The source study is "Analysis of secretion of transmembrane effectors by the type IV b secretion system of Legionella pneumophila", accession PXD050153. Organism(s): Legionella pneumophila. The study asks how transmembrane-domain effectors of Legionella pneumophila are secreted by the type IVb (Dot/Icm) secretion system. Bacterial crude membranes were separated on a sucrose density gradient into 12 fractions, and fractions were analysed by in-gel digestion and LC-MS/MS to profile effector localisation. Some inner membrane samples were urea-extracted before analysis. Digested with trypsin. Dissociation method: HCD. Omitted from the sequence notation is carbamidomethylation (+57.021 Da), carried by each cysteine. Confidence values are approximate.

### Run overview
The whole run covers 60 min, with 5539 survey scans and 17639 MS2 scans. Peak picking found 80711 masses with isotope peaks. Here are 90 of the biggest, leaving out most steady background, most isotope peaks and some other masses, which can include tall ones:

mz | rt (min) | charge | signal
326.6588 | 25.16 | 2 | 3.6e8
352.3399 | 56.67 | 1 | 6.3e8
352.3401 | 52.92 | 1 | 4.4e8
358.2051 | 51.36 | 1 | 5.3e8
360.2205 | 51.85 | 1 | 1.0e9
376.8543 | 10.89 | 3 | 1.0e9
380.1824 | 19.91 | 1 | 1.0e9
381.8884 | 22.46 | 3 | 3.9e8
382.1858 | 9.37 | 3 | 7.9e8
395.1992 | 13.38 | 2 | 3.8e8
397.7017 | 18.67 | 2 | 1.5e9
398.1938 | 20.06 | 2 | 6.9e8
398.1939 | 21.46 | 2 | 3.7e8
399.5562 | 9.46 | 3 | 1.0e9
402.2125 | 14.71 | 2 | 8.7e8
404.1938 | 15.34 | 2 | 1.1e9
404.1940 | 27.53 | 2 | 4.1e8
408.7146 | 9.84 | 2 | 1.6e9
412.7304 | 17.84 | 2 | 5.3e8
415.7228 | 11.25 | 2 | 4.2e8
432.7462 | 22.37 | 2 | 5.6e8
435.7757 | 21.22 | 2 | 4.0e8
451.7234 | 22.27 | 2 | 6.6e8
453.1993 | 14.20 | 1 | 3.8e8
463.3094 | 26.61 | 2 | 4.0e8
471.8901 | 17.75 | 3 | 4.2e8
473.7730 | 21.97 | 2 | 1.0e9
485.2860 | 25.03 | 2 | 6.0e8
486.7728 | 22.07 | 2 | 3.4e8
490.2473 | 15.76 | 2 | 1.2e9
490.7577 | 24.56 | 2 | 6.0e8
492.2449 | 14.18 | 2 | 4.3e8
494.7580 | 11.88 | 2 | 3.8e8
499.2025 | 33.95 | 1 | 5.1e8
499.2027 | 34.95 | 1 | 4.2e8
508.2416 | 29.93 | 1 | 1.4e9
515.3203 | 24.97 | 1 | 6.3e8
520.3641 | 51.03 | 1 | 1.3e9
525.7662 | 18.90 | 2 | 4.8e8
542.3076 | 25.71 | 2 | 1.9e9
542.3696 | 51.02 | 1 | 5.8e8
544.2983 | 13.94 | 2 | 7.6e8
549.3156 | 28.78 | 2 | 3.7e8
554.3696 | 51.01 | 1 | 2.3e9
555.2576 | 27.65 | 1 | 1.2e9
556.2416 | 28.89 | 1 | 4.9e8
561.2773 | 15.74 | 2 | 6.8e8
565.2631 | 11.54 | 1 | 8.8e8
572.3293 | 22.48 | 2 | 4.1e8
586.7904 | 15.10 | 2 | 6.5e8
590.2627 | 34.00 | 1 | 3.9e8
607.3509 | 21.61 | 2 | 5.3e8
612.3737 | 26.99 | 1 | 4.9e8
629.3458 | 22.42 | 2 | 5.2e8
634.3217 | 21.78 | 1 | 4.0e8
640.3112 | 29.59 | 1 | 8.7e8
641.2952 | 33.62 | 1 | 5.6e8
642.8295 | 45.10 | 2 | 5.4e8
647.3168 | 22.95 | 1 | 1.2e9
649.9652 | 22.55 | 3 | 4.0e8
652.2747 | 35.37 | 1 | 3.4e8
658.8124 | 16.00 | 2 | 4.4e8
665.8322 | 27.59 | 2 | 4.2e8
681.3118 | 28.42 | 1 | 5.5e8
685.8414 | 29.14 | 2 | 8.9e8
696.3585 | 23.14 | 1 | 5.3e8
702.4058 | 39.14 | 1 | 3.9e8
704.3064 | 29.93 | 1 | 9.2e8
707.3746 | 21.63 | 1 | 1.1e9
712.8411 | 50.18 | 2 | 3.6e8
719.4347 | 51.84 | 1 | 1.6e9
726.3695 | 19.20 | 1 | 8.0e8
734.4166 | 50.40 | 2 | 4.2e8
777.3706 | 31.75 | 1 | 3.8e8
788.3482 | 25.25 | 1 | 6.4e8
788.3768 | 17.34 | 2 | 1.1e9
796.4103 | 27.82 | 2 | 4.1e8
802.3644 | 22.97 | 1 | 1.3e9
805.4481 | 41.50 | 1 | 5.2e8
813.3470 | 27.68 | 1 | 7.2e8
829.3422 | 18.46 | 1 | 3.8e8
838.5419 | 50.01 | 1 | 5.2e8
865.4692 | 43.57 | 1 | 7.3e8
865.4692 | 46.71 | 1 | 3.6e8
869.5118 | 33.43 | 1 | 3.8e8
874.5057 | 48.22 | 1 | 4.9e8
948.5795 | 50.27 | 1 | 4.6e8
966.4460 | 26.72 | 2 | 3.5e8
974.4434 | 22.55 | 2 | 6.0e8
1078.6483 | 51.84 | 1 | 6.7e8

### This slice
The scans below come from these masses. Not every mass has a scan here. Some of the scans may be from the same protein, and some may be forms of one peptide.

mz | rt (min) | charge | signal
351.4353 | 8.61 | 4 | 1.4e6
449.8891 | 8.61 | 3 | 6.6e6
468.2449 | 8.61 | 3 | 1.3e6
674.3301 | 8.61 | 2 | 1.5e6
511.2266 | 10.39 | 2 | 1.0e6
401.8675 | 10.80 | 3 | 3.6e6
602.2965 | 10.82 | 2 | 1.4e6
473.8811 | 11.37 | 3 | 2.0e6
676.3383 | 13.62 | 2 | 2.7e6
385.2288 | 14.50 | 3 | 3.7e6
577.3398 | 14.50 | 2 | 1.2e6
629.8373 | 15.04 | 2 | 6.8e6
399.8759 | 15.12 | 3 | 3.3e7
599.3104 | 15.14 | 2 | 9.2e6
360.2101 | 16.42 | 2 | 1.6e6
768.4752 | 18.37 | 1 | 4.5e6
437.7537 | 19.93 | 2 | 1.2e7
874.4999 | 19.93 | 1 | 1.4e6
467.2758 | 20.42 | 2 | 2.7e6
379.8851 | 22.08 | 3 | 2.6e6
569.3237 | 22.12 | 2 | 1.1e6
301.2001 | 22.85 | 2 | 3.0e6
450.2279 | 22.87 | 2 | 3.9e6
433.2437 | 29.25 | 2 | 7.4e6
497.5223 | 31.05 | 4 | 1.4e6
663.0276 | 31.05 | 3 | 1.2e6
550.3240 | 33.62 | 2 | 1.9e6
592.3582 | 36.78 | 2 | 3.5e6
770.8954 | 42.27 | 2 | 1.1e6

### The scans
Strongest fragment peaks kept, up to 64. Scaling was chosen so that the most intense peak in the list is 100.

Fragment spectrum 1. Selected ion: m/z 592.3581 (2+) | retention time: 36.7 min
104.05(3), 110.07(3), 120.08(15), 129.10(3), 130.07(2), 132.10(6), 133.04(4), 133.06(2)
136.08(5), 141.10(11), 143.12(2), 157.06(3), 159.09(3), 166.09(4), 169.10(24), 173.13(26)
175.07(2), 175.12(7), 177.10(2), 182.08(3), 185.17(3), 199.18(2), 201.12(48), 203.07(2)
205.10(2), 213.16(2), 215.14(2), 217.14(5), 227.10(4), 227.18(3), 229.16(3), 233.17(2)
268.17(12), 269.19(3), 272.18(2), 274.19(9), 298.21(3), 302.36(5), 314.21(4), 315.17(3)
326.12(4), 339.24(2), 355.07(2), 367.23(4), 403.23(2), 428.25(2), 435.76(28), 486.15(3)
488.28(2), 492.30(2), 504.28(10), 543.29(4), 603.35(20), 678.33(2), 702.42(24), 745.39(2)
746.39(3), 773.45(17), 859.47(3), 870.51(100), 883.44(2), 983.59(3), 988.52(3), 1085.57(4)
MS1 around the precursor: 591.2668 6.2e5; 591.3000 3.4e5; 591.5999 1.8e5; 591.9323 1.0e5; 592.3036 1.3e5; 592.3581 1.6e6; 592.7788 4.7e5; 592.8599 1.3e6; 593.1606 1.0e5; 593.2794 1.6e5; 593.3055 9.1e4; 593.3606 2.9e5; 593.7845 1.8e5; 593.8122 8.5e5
Proposed sequence: SLIPAVVTEVR (prob. 0.99)
Protein: Penicillin-binding protein 1A (JBJ86_05290, A0AAN5T091)
Peak assignments: {"141.10": "int. PA-CO", "169.10": "int. PA", "173.13": "a2", "175.12": "y1", "199.18": "int. LI-CO", "201.12": "b2", "227.18": "int. LI", "268.17": "int. PAV", "274.19": "y2", "314.21": "b3", "367.23": "int. PAVV", "403.23": "y3", "435.76": "y8++", "492.30": "y9++", "504.28": "y4", "603.35": "y5", "702.42": "y6", "773.45": "y7", "870.51": "y8", "983.59": "y9"}

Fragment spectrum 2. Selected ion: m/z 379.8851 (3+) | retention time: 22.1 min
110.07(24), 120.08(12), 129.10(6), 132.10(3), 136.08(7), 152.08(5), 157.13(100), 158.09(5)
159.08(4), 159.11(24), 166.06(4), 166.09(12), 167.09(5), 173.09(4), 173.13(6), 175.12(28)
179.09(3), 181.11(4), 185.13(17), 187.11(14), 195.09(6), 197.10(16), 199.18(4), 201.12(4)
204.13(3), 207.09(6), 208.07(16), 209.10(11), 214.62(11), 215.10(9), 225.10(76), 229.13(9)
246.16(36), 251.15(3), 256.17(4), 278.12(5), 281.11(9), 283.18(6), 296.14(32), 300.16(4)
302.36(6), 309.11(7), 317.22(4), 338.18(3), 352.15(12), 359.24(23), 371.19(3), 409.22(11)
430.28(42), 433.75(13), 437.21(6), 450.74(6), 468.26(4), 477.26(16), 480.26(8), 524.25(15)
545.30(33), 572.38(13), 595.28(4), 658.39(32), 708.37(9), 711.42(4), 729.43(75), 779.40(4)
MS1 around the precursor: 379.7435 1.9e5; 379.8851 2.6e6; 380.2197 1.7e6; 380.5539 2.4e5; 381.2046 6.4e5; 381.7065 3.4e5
Proposed sequence: AISHALDALAR (prob. 0.99)
Protein: ATP synthase subunit c (atpE, A0A2S6EW41)
Peak assignments: {"110.07": "Imm-H", "157.13": "a2", "158.09": "y1-NH3", "173.13": "int. IS-CO", "175.12": "y1", "181.11": "int. HA-CO", "185.13": "b2", "197.10": "int. SH-CO", "201.12": "int. IS", "207.09": "int. SH-H2O", "209.10": "int. HA", "225.10": "int. SH", "229.13": "y2-NH3", "246.16": "y2", "256.17": "int. ALA", "278.12": "int. SHA-H2O", "296.14": "int. SHA", "300.16": "int. ALD", "338.18": "int. ISH", "359.24": "y3", "371.19": "int. ALDA", "409.22": "b4", "430.28": "y4", "433.75": "y8++", "437.21": "int. HALD", "468.26": "y9-H2O++", "477.26": "y9++", "480.26": "b5", "545.30": "y5", "658.39": "y6", "708.37": "b7", "711.42": "y7-H2O", "729.43": "y7", "779.40": "b8"}

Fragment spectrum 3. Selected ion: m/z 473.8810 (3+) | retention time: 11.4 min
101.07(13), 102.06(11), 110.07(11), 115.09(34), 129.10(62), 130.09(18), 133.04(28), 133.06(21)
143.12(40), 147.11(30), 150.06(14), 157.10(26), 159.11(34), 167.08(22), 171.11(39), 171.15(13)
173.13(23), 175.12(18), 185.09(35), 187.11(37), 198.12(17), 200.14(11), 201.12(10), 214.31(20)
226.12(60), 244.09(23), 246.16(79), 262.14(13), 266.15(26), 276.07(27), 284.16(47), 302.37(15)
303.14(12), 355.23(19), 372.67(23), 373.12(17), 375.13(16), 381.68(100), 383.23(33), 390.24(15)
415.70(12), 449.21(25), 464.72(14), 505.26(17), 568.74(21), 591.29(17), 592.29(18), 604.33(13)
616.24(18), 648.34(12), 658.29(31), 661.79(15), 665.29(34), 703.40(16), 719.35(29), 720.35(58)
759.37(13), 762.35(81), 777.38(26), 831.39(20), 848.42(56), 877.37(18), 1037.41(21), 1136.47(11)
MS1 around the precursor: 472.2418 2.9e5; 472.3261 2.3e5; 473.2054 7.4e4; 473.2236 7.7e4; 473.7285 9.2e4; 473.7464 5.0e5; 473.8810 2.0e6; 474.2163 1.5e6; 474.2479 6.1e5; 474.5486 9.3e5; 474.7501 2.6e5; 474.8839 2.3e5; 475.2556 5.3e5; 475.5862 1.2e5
Proposed sequence: PSVVCDPCDKDK (prob. 0.99)
Protein: Penicillin-binding protein 1A (JBJ86_05290, A0AAN5T091)
Peak assignments: {"129.10": "y1-H2O", "130.09": "y1-NH3", "133.04": "Imm-C(cam)", "147.11": "y1", "157.10": "a2", "167.08": "b2-H2O", "185.09": "b2", "187.11": "y3-NH3++", "262.14": "y2", "266.15": "b3-H2O", "284.16": "b3", "355.23": "a4", "372.67": "y6-H2O++", "373.12": "int. CDP", "375.13": "int. VCD", "381.68": "y6++", "383.23": "b4", "390.24": "y3", "505.26": "y4", "568.74": "y9++", "616.24": "int. PCDKD", "658.29": "b6", "661.79": "y11++", "665.29": "y5", "762.35": "y6", "877.37": "y7", "1037.41": "y8", "1136.47": "y9"}

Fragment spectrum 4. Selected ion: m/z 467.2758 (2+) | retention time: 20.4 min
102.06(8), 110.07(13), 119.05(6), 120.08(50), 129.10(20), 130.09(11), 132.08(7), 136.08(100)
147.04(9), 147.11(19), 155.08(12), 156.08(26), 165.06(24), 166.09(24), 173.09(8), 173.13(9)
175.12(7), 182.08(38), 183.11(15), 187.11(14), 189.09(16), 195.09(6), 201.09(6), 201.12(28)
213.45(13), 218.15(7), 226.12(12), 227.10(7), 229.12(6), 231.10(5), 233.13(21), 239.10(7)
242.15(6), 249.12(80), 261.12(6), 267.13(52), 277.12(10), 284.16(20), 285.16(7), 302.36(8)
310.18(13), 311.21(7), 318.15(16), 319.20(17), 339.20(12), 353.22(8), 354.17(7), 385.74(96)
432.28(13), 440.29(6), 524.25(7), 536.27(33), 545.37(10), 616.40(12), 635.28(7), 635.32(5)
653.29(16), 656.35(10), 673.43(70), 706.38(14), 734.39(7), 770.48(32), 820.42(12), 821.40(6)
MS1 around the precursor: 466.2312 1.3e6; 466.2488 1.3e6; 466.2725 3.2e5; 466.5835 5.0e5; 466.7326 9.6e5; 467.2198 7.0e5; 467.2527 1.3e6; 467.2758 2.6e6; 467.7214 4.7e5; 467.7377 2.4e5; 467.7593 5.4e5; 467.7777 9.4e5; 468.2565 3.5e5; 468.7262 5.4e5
Proposed sequence: YPGAIITAK (prob. 0.99)
Protein: 30S ribosomal protein S1 (rpsA, A0A0C9PEH3)
Peak assignments: {"129.10": "y1-H2O", "130.09": "y1-NH3", "136.08": "Imm-Y", "147.11": "y1", "201.12": "y2-NH3", "218.15": "y2", "226.12": "int. PGA", "233.13": "a2", "242.15": "int. GAI", "261.12": "b2", "318.15": "b3", "319.20": "y3", "339.20": "int. PGAI", "385.74": "y8++", "432.28": "y4", "545.37": "y5", "616.40": "y6", "673.43": "y7", "770.48": "y8"}

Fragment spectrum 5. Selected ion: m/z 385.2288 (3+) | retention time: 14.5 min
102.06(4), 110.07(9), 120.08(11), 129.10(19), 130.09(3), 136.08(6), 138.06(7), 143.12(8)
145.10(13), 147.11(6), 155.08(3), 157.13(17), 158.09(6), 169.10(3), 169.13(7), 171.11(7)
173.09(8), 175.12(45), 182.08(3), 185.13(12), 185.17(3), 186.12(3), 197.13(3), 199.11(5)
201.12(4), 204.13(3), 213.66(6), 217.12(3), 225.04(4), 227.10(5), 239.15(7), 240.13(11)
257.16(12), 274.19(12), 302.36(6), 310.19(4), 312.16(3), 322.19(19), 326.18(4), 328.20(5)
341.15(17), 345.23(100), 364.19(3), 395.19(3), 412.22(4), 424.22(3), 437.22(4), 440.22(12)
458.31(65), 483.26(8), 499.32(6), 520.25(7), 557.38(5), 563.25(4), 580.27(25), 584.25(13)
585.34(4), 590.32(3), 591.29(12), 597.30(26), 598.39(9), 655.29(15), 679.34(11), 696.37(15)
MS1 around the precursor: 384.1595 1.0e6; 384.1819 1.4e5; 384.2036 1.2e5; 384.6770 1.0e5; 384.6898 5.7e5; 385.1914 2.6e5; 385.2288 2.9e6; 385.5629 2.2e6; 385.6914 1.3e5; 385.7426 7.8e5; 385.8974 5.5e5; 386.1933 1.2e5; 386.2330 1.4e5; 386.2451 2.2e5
Proposed sequence: KQPENVIAVR (prob. 0.99)
Protein: Penicillin-binding protein 1A (JBJ86_05290, A0AAN5T091)
Peak assignments: {"102.06": "Imm-E", "143.12": "int. AV-CO", "157.13": "int. IA-CO", "158.09": "y1-NH3", "169.10": "b3-NH3++", "171.11": "int. AV", "175.12": "y1", "185.13": "int. IA", "199.11": "int. PE-CO", "227.10": "int. PE", "239.15": "b2-H2O", "240.13": "b2-NH3", "257.16": "b2", "274.19": "y2", "328.20": "y3-NH3", "341.15": "int. PEN", "345.23": "y3", "440.22": "int. PENV", "458.31": "y4", "483.26": "b4", "557.38": "y5", "580.27": "b5-NH3", "597.30": "b5", "679.34": "b6-NH3", "696.37": "b6"}

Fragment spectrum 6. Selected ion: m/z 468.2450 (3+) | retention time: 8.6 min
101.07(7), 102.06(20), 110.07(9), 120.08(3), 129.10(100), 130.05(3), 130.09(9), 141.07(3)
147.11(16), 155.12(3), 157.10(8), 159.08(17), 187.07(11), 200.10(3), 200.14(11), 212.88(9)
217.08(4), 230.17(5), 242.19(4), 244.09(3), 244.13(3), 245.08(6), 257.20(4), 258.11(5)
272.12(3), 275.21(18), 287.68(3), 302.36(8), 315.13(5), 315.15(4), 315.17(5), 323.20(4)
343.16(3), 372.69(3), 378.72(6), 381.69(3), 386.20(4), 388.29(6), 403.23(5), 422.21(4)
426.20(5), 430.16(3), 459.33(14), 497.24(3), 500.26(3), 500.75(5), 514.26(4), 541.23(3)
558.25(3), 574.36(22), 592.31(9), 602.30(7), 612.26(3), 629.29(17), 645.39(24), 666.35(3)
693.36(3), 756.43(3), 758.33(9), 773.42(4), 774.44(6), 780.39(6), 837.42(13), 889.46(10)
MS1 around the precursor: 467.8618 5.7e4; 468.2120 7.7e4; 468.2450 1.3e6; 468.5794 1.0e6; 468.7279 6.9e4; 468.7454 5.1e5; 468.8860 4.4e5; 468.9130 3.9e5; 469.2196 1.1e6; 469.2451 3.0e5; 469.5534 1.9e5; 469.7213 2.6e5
Proposed sequence: AKDAQDEADAIKK (prob. 0.99)
Protein: 30S ribosomal protein S1 (rpsA, A0A0C9PEH3)
Peak assignments: {"101.07": "Imm-Q", "102.06": "Imm-E", "129.10": "y1-H2O", "130.09": "y1-NH3", "147.11": "y1", "159.08": "int. DA-CO", "187.07": "int. DA", "200.10": "int. AQ", "200.14": "b2", "217.08": "int. DE-CO", "230.17": "y4++", "242.19": "int. IK", "244.09": "int. QD", "244.13": "int. KD", "245.08": "int. DE", "257.20": "y2-H2O", "258.11": "int. ADA", "275.21": "y2", "287.68": "y5++", "315.13": "int. DAQ", "315.15": "b6++", "315.17": "b3", "323.20": "y6++", "378.72": "y7-H2O++", "386.20": "b4", "388.29": "y3", "430.16": "int. DAQD", "459.33": "y4", "497.24": "b5-NH3", "500.26": "y9-H2O++", "500.75": "y9-NH3++", "514.26": "b5", "574.36": "y5", "602.30": "y11++", "612.26": "b6-NH3", "629.29": "b6", "645.39": "y6", "666.35": "y12++", "756.43": "y7-H2O", "758.33": "b7", "774.44": "y7", "889.46": "y8"}

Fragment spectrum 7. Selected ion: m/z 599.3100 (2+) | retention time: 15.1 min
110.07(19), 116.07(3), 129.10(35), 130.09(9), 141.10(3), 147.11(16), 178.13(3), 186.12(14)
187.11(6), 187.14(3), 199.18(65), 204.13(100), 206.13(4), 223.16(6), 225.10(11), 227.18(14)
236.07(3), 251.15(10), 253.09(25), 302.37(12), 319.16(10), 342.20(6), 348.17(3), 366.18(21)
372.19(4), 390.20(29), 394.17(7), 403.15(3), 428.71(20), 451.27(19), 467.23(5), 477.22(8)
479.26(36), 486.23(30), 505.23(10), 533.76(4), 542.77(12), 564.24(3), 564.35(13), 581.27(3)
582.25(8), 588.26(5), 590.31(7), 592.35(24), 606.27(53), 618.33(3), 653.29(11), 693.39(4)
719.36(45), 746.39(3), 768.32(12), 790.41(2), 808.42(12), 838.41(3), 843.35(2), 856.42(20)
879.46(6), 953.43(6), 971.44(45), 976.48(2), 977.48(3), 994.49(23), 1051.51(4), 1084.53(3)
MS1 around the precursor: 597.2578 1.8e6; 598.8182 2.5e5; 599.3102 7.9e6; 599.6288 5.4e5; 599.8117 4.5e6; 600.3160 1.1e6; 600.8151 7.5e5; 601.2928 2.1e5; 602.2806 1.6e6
Proposed sequence: LIDHITDADGK (prob. 0.99)
Protein: Penicillin-binding protein 1A (JBJ86_05290, A0AAN5T091)
Peak assignments: {"110.07": "Imm-H", "129.10": "y1-H2O", "130.09": "y1-NH3", "147.11": "y1", "186.12": "y2-H2O", "187.11": "y2-NH3", "199.18": "a2", "204.13": "y2", "223.16": "int. HI-CO", "225.10": "int. DH-CO", "227.18": "b2", "251.15": "int. HI", "253.09": "int. DH", "319.16": "y3", "342.20": "b3", "366.18": "int. IDH", "372.19": "y4-H2O", "390.20": "y4", "403.15": "int. TDAD", "428.71": "y8++", "451.27": "a4", "467.23": "int. DHIT", "477.22": "y9-H2O++", "479.26": "b4", "486.23": "y9++", "505.23": "y5", "533.76": "y10-H2O++", "542.77": "y10++", "564.35": "a5", "588.26": "y6-H2O", "590.31": "precursor-H2O++", "592.35": "b5", "606.27": "y6", "693.39": "b6", "719.36": "y7", "790.41": "b7-H2O", "808.42": "b7", "838.41": "y8-H2O", "856.42": "y8", "879.46": "b8", "953.43": "y9-H2O", "971.44": "y9", "976.48": "b9-H2O", "977.48": "b9-H2O isotope", "994.49": "b9", "1051.51": "b10", "1084.53": "y10"}

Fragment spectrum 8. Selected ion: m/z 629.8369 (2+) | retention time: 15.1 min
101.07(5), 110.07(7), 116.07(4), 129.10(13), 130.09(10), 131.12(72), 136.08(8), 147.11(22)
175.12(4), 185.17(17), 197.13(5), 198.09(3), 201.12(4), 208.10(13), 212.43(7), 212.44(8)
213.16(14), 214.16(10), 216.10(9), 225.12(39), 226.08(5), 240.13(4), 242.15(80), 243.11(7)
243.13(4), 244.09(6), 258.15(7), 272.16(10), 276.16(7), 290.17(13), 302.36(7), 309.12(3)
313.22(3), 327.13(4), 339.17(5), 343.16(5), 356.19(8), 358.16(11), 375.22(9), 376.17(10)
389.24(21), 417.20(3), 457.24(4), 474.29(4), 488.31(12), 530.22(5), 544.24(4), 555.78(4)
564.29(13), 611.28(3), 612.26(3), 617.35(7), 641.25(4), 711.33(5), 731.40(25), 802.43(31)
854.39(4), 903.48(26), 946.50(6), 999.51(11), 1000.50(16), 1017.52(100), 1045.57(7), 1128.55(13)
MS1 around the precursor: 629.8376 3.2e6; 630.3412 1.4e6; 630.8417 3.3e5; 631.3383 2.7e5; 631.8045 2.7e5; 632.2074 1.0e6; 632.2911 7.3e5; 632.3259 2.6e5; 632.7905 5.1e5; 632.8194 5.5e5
Proposed sequence: LQNTANEVVE[+14.0157]K (prob. 0.70); alternatively LQNTANE[+14.0157]VVEK (prob. 0.15)
Same sequence; the site is what is uncertain.
Protein: Penicillin-binding protein 1A (JBJ86_05290, A0AAN5T091)
Peak assignments (best match): {"101.07": "Imm-Q", "129.10": "y1-H2O", "130.09": "y1-NH3", "147.11": "y1", "198.09": "int. NT-H2O", "214.16": "a2", "216.10": "int. NT", "225.12": "b2-NH3", "226.08": "int. NE-H2O", "242.15": "b2", "243.11": "int. QN", "243.13": "int. VE[+14.0157]", "244.09": "int. NE", "272.16": "y2-H2O", "290.17": "y2", "339.17": "b3-NH3", "343.16": "int. NEV", "356.19": "b3", "389.24": "y3", "457.24": "b4", "488.31": "y4", "564.29": "y10-H2O++", "617.35": "y5", "731.40": "y6", "802.43": "y7", "903.48": "y8", "999.51": "y9-H2O", "1000.50": "y9-NH3", "1017.52": "y9", "1128.55": "y10-NH3"}

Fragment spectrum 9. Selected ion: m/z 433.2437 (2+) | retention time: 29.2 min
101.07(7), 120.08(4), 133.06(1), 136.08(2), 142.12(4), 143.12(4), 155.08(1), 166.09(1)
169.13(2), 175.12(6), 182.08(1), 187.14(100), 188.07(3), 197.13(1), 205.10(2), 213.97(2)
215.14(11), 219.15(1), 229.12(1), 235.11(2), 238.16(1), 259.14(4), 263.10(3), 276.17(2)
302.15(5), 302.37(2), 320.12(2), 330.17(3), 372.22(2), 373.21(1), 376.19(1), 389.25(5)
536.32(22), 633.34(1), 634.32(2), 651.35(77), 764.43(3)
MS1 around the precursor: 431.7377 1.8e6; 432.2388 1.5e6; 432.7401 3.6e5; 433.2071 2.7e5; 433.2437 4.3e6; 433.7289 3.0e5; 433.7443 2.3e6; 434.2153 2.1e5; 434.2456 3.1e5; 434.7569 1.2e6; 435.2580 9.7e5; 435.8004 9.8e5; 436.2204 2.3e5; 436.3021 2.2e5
Proposed sequence: TIDFLTR (prob. 0.99)
Protein: Penicillin-binding protein 1A (JBJ86_05290, A0AAN5T091)
Peak assignments: {"120.08": "Imm-F", "175.12": "y1", "187.14": "a2", "197.13": "b2-H2O", "215.14": "b2", "229.12": "int. ID", "235.11": "int. DF-CO", "259.14": "y2-NH3", "263.10": "int. DF", "276.17": "y2", "330.17": "b3", "372.22": "y3-NH3", "376.19": "int. IDF", "389.25": "y3", "536.32": "y4", "633.34": "y5-H2O", "634.32": "y5-NH3", "651.35": "y5", "764.43": "y6"}

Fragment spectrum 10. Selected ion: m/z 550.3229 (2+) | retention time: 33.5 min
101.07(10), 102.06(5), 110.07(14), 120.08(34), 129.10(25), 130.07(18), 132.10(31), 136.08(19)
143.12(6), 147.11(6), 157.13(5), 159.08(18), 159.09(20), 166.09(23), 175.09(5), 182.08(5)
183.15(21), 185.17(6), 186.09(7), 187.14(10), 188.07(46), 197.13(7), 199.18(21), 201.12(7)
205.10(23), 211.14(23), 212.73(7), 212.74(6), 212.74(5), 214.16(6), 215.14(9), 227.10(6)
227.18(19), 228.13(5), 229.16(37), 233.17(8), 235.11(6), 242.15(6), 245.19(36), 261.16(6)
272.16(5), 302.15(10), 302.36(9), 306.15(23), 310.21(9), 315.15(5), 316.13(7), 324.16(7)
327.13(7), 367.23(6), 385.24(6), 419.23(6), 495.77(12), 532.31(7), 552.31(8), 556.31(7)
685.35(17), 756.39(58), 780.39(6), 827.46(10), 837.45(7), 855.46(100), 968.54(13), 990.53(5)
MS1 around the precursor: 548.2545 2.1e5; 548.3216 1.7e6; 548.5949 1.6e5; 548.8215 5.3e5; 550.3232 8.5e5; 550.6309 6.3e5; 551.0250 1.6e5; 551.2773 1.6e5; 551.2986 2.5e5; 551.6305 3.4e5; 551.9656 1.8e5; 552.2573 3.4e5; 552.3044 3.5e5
Proposed sequence: KGQELEAVIL (prob. 0.99)
Protein: 30S ribosomal protein S1 (rpsA, A0A0C9PEH3)
Peak assignments: {"101.07": "Imm-Q", "102.06": "Imm-E", "132.10": "y1", "227.18": "y2-H2O", "245.19": "y2", "419.23": "b8-H2O++", "556.31": "b5", "685.35": "b6", "756.39": "b7", "827.46": "a8", "837.45": "b8-H2O", "855.46": "b8", "968.54": "b9"}

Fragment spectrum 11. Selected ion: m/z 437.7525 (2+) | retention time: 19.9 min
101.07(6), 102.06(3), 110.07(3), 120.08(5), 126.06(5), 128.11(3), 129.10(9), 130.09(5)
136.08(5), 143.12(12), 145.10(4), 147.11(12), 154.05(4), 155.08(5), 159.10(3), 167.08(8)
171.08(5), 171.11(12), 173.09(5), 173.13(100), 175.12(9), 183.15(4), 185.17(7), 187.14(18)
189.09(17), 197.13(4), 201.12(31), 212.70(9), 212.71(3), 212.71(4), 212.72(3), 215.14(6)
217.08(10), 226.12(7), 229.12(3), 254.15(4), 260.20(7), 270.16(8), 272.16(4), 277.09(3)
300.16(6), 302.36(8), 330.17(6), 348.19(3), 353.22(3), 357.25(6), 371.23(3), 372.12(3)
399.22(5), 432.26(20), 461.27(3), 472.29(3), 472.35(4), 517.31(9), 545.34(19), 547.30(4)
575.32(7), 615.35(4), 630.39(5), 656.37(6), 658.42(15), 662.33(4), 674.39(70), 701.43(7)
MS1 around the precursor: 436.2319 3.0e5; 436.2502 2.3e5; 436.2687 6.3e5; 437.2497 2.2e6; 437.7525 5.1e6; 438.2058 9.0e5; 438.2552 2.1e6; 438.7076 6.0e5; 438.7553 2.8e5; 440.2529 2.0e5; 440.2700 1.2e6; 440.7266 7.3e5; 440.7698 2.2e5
Proposed sequence: TVEIGSIR (prob. 0.90)
Protein: 30S ribosomal protein S1 (rpsA, A0A0C9PEH3)
Peak assignments: {"102.06": "Imm-E", "143.12": "int. IG-CO", "171.11": "int. IG", "173.13": "a2", "175.12": "y1", "201.12": "b2", "229.12": "int. VE", "300.16": "int. EIG", "330.17": "b3", "371.23": "int. IGSI", "399.22": "int. VEIG", "432.26": "y4", "545.34": "y5", "656.37": "y6-H2O", "674.39": "y6"}

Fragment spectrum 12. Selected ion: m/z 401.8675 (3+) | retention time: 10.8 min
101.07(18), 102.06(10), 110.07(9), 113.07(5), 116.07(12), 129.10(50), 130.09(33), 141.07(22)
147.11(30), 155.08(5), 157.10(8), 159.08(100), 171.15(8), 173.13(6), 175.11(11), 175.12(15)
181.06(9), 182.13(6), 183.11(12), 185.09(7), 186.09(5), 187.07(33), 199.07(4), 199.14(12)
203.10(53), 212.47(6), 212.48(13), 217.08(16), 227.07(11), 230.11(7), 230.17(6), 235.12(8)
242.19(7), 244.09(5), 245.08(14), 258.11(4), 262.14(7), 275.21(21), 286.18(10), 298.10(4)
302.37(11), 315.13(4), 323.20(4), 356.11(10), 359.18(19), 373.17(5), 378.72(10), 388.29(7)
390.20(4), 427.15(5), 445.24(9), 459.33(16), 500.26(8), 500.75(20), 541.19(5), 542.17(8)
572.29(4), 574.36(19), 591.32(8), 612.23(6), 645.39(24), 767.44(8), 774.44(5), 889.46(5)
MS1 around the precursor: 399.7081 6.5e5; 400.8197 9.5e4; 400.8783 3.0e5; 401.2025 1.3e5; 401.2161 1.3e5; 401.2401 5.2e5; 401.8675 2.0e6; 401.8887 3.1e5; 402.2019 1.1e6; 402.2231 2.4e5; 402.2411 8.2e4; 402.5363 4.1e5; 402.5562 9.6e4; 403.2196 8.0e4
Against scan 6, the neutral mass is about 199.13 Da lighter. Recurring here: scan 6's y3, y4, y4++, y5, y6, y6++, y7 and y8. Moved by the same mass: that scan's b4 to 187.07 (b2 here), b5 to 315.13 (b3 here).
Proposed sequence: DAQDEADAIKK (prob. 0.99)
Protein: 30S ribosomal protein S1 (rpsA, A0A0C9PEH3)
Peak assignments: {"101.07": "Imm-Q", "102.06": "Imm-E", "129.10": "y1-H2O", "130.09": "y1-NH3", "147.11": "y1", "159.08": "a2", "187.07": "b2", "217.08": "int. DE-CO", "227.07": "int. DE-H2O", "230.17": "y4++", "242.19": "int. IK", "244.09": "int. QD", "245.08": "int. DE", "258.11": "int. ADA", "275.21": "y2", "298.10": "b3-NH3", "315.13": "b3", "323.20": "y6++", "378.72": "y7-H2O++", "388.29": "y3", "445.24": "y8++", "459.33": "y4", "500.26": "y9-H2O++", "500.75": "y9-NH3++", "541.19": "b5-H2O", "542.17": "b5-NH3", "574.36": "y5", "612.23": "b6-H2O", "645.39": "y6", "774.44": "y7", "889.46": "y8"}

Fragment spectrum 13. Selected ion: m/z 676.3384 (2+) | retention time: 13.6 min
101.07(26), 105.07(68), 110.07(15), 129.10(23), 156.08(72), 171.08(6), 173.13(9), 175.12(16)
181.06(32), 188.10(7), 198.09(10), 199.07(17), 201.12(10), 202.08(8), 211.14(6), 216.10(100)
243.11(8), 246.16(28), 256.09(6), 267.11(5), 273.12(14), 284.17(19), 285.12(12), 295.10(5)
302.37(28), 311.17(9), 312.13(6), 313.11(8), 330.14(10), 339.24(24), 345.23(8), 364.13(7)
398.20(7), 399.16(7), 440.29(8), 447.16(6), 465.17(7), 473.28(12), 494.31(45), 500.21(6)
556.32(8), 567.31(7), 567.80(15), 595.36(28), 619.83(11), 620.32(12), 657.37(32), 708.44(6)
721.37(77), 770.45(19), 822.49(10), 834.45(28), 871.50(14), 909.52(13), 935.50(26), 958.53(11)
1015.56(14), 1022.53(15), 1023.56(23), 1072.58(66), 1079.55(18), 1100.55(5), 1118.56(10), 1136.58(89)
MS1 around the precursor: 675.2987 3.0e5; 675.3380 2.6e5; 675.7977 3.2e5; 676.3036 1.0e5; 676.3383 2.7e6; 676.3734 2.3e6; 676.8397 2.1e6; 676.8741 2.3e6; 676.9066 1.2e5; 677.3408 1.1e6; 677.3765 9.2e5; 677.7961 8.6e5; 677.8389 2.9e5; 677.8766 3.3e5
Proposed sequence: SQGGSTITM[+15.9949]QVAR (prob. 0.99)
Protein: Penicillin-binding protein 1A (JBJ86_05290, A0AAN5T091)
Peak assignments: {"101.07": "Imm-Q", "175.12": "y1", "188.10": "a2", "198.09": "b2-H2O", "199.07": "b2-NH3", "202.08": "int. GGS", "216.10": "b2", "243.11": "int. QGG", "246.16": "y2", "256.09": "b3-NH3", "273.12": "b3", "312.13": "b4-H2O", "313.11": "b4-NH3", "330.14": "b4", "345.23": "y3", "399.16": "b5-H2O", "473.28": "y4", "500.21": "b6-H2O", "556.32": "y5-CH4SO", "620.32": "y5", "657.37": "y6-CH4SO", "721.37": "y6", "770.45": "y7-CH4SO", "834.45": "y7", "871.50": "y8-CH4SO", "935.50": "y8", "958.53": "y9-CH4SO", "1015.56": "y10-CH4SO", "1022.53": "y9", "1072.58": "y11-CH4SO", "1079.55": "y10", "1118.56": "y11-H2O", "1136.58": "y11"}

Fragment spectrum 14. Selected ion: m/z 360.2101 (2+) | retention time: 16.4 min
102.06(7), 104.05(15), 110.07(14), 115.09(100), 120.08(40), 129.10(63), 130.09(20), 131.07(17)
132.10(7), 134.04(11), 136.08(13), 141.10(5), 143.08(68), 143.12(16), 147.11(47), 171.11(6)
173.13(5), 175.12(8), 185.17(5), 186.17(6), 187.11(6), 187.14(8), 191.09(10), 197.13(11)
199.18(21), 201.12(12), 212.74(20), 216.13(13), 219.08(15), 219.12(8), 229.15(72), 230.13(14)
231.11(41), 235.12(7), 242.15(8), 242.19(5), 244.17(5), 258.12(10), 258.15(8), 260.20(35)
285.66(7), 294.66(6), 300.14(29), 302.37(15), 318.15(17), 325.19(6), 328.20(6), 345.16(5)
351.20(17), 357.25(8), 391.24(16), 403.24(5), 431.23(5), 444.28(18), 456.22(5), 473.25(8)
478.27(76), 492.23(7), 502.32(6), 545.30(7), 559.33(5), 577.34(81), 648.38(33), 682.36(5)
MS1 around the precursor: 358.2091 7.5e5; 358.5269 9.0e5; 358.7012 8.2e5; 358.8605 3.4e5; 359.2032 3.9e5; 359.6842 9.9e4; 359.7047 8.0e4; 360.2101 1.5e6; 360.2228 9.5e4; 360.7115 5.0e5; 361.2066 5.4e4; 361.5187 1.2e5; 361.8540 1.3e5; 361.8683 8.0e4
Proposed sequence: AAVSMLK (prob. 0.99)
Protein: Penicillin-binding protein 1A (JBJ86_05290, A0AAN5T091)
Peak assignments: {"104.05": "Imm-M", "115.09": "a2", "129.10": "y1-H2O", "130.09": "y1-NH3", "143.08": "b2", "143.12": "int. AV-CO", "147.11": "y1", "171.11": "int. AV", "187.11": "int. VS", "191.09": "int. SM-CO", "219.08": "int. SM", "242.15": "b3", "242.19": "y2-H2O", "258.15": "int. AVS", "260.20": "y2", "300.14": "int. VSM-H2O", "318.15": "int. VSM", "351.20": "precursor-H2O++", "391.24": "y3", "431.23": "int. VSML", "478.27": "y4", "559.33": "y5-H2O", "577.34": "y5", "648.38": "y6"}

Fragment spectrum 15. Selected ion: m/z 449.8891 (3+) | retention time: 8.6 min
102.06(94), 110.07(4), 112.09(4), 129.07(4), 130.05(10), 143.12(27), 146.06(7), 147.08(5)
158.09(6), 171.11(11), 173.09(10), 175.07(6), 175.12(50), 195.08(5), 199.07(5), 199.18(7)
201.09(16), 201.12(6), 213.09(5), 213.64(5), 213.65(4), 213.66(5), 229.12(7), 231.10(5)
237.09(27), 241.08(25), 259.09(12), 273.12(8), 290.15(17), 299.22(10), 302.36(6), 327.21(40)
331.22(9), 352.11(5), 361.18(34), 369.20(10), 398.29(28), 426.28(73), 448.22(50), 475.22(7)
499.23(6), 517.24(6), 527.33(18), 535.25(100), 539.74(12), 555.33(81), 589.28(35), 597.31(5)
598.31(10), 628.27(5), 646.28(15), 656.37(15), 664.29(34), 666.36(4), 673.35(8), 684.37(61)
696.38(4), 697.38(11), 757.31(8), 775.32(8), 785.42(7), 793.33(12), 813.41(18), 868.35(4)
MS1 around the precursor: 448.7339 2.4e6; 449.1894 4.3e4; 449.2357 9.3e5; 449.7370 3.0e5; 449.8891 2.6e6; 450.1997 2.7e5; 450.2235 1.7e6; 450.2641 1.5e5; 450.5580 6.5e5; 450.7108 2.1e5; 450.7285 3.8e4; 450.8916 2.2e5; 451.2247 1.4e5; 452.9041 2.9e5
Proposed sequence: RAVVEEESSADR (prob. 0.99)
Protein: 30S ribosomal protein S1 (rpsA, A0A0C9PEH3)
Peak assignments: {"102.06": "Imm-E", "112.09": "Imm-R-NH3", "143.12": "int. AV-CO", "147.08": "int. SS-CO", "158.09": "y1-NH3", "171.11": "int. AV", "175.07": "int. SS", "175.12": "y1", "201.12": "int. VE-CO", "229.12": "int. VE", "231.10": "int. EE-CO", "241.08": "int. EE-H2O", "259.09": "int. EE", "273.12": "y2-NH3", "290.15": "y2", "299.22": "a3", "327.21": "b3", "361.18": "y3", "398.29": "a4", "426.28": "b4", "448.22": "y4", "517.24": "y5-H2O", "527.33": "a5", "535.25": "y5", "555.33": "b5", "646.28": "y6-H2O", "656.37": "a6", "664.29": "y6", "666.36": "b6-H2O", "684.37": "b6", "775.32": "y7-H2O", "785.42": "a7", "793.33": "y7", "813.41": "b7"}

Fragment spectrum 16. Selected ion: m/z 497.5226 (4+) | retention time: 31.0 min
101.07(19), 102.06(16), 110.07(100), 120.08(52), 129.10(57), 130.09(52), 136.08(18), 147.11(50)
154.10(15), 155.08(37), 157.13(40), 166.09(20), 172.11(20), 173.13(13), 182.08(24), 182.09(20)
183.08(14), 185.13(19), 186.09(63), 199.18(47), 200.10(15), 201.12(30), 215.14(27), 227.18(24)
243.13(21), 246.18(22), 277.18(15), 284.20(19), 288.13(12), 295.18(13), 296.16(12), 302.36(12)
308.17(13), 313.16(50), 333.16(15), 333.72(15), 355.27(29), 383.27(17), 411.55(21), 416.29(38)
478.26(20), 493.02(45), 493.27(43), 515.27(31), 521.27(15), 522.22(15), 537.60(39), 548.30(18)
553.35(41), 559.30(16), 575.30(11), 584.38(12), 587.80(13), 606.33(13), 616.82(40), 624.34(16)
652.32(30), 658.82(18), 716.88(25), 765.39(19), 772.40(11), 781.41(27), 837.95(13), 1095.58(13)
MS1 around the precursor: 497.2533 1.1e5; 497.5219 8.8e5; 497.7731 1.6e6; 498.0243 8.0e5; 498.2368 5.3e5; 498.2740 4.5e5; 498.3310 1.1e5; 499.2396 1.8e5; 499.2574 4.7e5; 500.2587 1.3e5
Proposed sequence: QALLESLHDGQELHGIVK (prob. 0.99)
Protein: 30S ribosomal protein S1 (rpsA, A0A0C9PEH3)
Peak assignments: {"101.07": "a1", "102.06": "Imm-E", "110.07": "Imm-H", "129.10": "y1-H2O", "130.09": "y1-NH3", "147.11": "y1", "157.13": "int. AL-CO", "172.11": "a2", "173.13": "int. SL-CO", "182.09": "b2-H2O", "183.08": "b2-NH3", "185.13": "int. AL", "186.09": "int. GQ", "199.18": "int. LL-CO", "200.10": "b2", "201.12": "int. SL", "215.14": "int. LE-CO", "227.18": "int. LL", "243.13": "int. LE", "246.18": "y2", "277.18": "y5++", "295.18": "b3-H2O", "296.16": "b3-NH3", "308.17": "int. LHG", "333.72": "y6++", "411.55": "y11+++", "416.29": "y4", "478.26": "y13+++", "493.02": "precursor-H2O++++", "493.27": "precursor-NH3++++", "521.27": "y14+++", "548.30": "y10++", "553.35": "y5", "587.80": "b11-H2O++", "616.82": "y11++", "624.34": "b6-H2O", "652.32": "b12-H2O++", "716.88": "y13++", "772.40": "y14-H2O++", "781.41": "y14++", "837.95": "y15++", "1095.58": "y10"}

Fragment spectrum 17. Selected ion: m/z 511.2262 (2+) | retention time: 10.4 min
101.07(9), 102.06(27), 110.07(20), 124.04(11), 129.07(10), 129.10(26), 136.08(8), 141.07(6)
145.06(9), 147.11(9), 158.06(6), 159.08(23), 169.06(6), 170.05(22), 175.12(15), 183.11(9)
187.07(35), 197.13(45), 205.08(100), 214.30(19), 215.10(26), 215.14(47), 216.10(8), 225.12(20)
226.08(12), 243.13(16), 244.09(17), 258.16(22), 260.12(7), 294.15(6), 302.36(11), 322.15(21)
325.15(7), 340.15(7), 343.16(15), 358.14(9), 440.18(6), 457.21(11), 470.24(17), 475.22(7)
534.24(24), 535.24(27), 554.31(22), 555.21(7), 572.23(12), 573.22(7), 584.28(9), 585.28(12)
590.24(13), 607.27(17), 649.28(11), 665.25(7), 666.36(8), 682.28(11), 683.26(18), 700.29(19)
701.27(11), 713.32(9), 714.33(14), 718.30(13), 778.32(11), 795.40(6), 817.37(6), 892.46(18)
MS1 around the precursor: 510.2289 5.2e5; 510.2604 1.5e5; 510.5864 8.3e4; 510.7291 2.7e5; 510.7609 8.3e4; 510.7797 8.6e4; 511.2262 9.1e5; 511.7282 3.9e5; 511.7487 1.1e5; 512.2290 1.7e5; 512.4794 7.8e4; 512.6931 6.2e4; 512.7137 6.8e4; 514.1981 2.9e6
Proposed sequence: TGTTNDQVDA (prob. 0.99)
Protein: Penicillin-binding protein 1A (JBJ86_05290, A0AAN5T091)
Peak assignments: {"101.07": "Imm-Q", "141.07": "b2-H2O", "159.08": "b2", "187.07": "y2-H2O", "205.08": "y2", "260.12": "b3", "343.16": "b4-H2O", "358.14": "int. NDQ", "457.21": "b5-H2O", "475.22": "b5", "572.23": "b6-H2O", "573.22": "b6-NH3", "590.24": "b6", "700.29": "b7-H2O", "701.27": "b7-NH3", "718.30": "b7", "817.37": "b8"}

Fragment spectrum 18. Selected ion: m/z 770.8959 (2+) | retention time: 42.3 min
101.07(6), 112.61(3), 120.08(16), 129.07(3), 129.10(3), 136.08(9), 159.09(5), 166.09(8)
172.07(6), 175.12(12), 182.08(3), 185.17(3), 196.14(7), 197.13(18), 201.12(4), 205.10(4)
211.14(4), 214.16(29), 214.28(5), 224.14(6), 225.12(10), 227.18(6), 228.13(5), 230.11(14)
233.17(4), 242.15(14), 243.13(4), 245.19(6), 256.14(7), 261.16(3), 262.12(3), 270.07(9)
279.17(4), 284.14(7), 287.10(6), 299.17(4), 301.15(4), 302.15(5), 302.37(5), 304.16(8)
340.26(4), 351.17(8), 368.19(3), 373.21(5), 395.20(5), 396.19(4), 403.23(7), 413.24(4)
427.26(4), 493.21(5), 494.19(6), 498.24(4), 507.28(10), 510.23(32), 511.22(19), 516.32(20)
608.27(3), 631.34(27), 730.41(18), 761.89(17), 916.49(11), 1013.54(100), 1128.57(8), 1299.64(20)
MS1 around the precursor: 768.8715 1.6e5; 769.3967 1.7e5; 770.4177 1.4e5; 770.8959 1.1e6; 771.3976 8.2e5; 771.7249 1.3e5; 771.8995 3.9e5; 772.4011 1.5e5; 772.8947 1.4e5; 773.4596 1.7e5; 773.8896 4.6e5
Proposed sequence: QLGNDPWVDLVER (prob. 0.99)
Protein: 30S ribosomal protein S1 (rpsA, A0A0C9PEH3)
Peak assignments: {"101.07": "a1", "159.09": "Imm-W", "172.07": "int. GN", "175.12": "y1", "214.16": "a2", "224.14": "b2-H2O", "225.12": "b2-NH3", "242.15": "b2", "256.14": "int. PW-CO", "284.14": "int. PW", "287.10": "int. GND", "299.17": "b3", "304.16": "y2", "395.20": "b4-H2O", "396.19": "b4-NH3", "403.23": "y3", "427.26": "int. VDLV", "498.24": "int. DPWV", "507.28": "y8++", "510.23": "b5-H2O", "511.22": "b5-NH3", "516.32": "y4", "608.27": "b6-NH3", "631.34": "y5", "730.41": "y6", "761.89": "precursor-H2O++", "916.49": "y7", "1013.54": "y8", "1128.57": "y9", "1299.64": "y11"}

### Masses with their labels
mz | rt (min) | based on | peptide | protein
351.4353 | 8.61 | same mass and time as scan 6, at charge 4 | AKDAQDEADAIKK | rpsA
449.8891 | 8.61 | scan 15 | RAVVEEESSADR | rpsA
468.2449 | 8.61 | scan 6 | AKDAQDEADAIKK | rpsA
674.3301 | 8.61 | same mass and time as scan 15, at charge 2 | RAVVEEESSADR | rpsA
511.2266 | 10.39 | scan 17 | TGTTNDQVDA | Penicillin-binding protein 1A (A0AAN5T091)
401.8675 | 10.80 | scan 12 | DAQDEADAIKK | rpsA
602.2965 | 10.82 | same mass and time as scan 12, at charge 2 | DAQDEADAIKK | rpsA
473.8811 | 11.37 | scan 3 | PSVVCDPCDKDK | Penicillin-binding protein 1A (A0AAN5T091)
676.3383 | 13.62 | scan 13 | SQGGSTITM[+15.9949]QVAR | Penicillin-binding protein 1A (A0AAN5T091)
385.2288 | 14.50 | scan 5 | KQPENVIAVR | Penicillin-binding protein 1A (A0AAN5T091)
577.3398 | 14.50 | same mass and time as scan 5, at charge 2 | KQPENVIAVR | Penicillin-binding protein 1A (A0AAN5T091)
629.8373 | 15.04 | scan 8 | LQNTANEVVE[+14.0157]K (site uncertain) | Penicillin-binding protein 1A (A0AAN5T091)
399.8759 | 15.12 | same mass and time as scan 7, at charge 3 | LIDHITDADGK | Penicillin-binding protein 1A (A0AAN5T091)
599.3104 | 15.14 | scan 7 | LIDHITDADGK | Penicillin-binding protein 1A (A0AAN5T091)
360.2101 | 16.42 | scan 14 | AAVSMLK | Penicillin-binding protein 1A (A0AAN5T091)
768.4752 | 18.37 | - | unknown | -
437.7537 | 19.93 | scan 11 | TVEIGSIR | rpsA
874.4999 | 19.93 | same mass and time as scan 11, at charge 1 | TVEIGSIR | rpsA
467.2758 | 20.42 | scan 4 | YPGAIITAK | rpsA
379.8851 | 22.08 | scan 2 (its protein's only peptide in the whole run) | AISHALDALAR | atpE (rests on one peptide)
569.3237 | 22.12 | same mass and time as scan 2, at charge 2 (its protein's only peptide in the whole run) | AISHALDALAR | atpE (rests on one peptide)
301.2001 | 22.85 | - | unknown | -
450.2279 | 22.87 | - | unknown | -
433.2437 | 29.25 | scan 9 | TIDFLTR | Penicillin-binding protein 1A (A0AAN5T091)
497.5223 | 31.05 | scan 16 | QALLESLHDGQELHGIVK | rpsA
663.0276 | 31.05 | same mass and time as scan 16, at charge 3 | QALLESLHDGQELHGIVK | rpsA
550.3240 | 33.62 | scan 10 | KGQELEAVIL | rpsA
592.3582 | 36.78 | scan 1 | SLIPAVVTEVR | Penicillin-binding protein 1A (A0AAN5T091)
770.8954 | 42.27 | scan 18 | QLGNDPWVDLVER | rpsA

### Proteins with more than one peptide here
- Scans 1, 3, 5, 7, 8, 9, 13, 14 and 17: 9 peptides of Penicillin-binding protein 1A (JBJ86_05290, A0AAN5T091). These scans cover residues 108-114, 119-131, 299-309, 350-360, 544-550, 594-604, 611-622, 669-678 and 730-739 of its 794 residues.
- Scans 4, 6, 10, 11, 12, 15, 16 and 18: 8 peptides of 30S ribosomal protein S1 (rpsA, A0A0C9PEH3). These scans cover residues 19-27, 121-128, 171-200, 261-273, 411-420 and 521-533 of its 558 residues.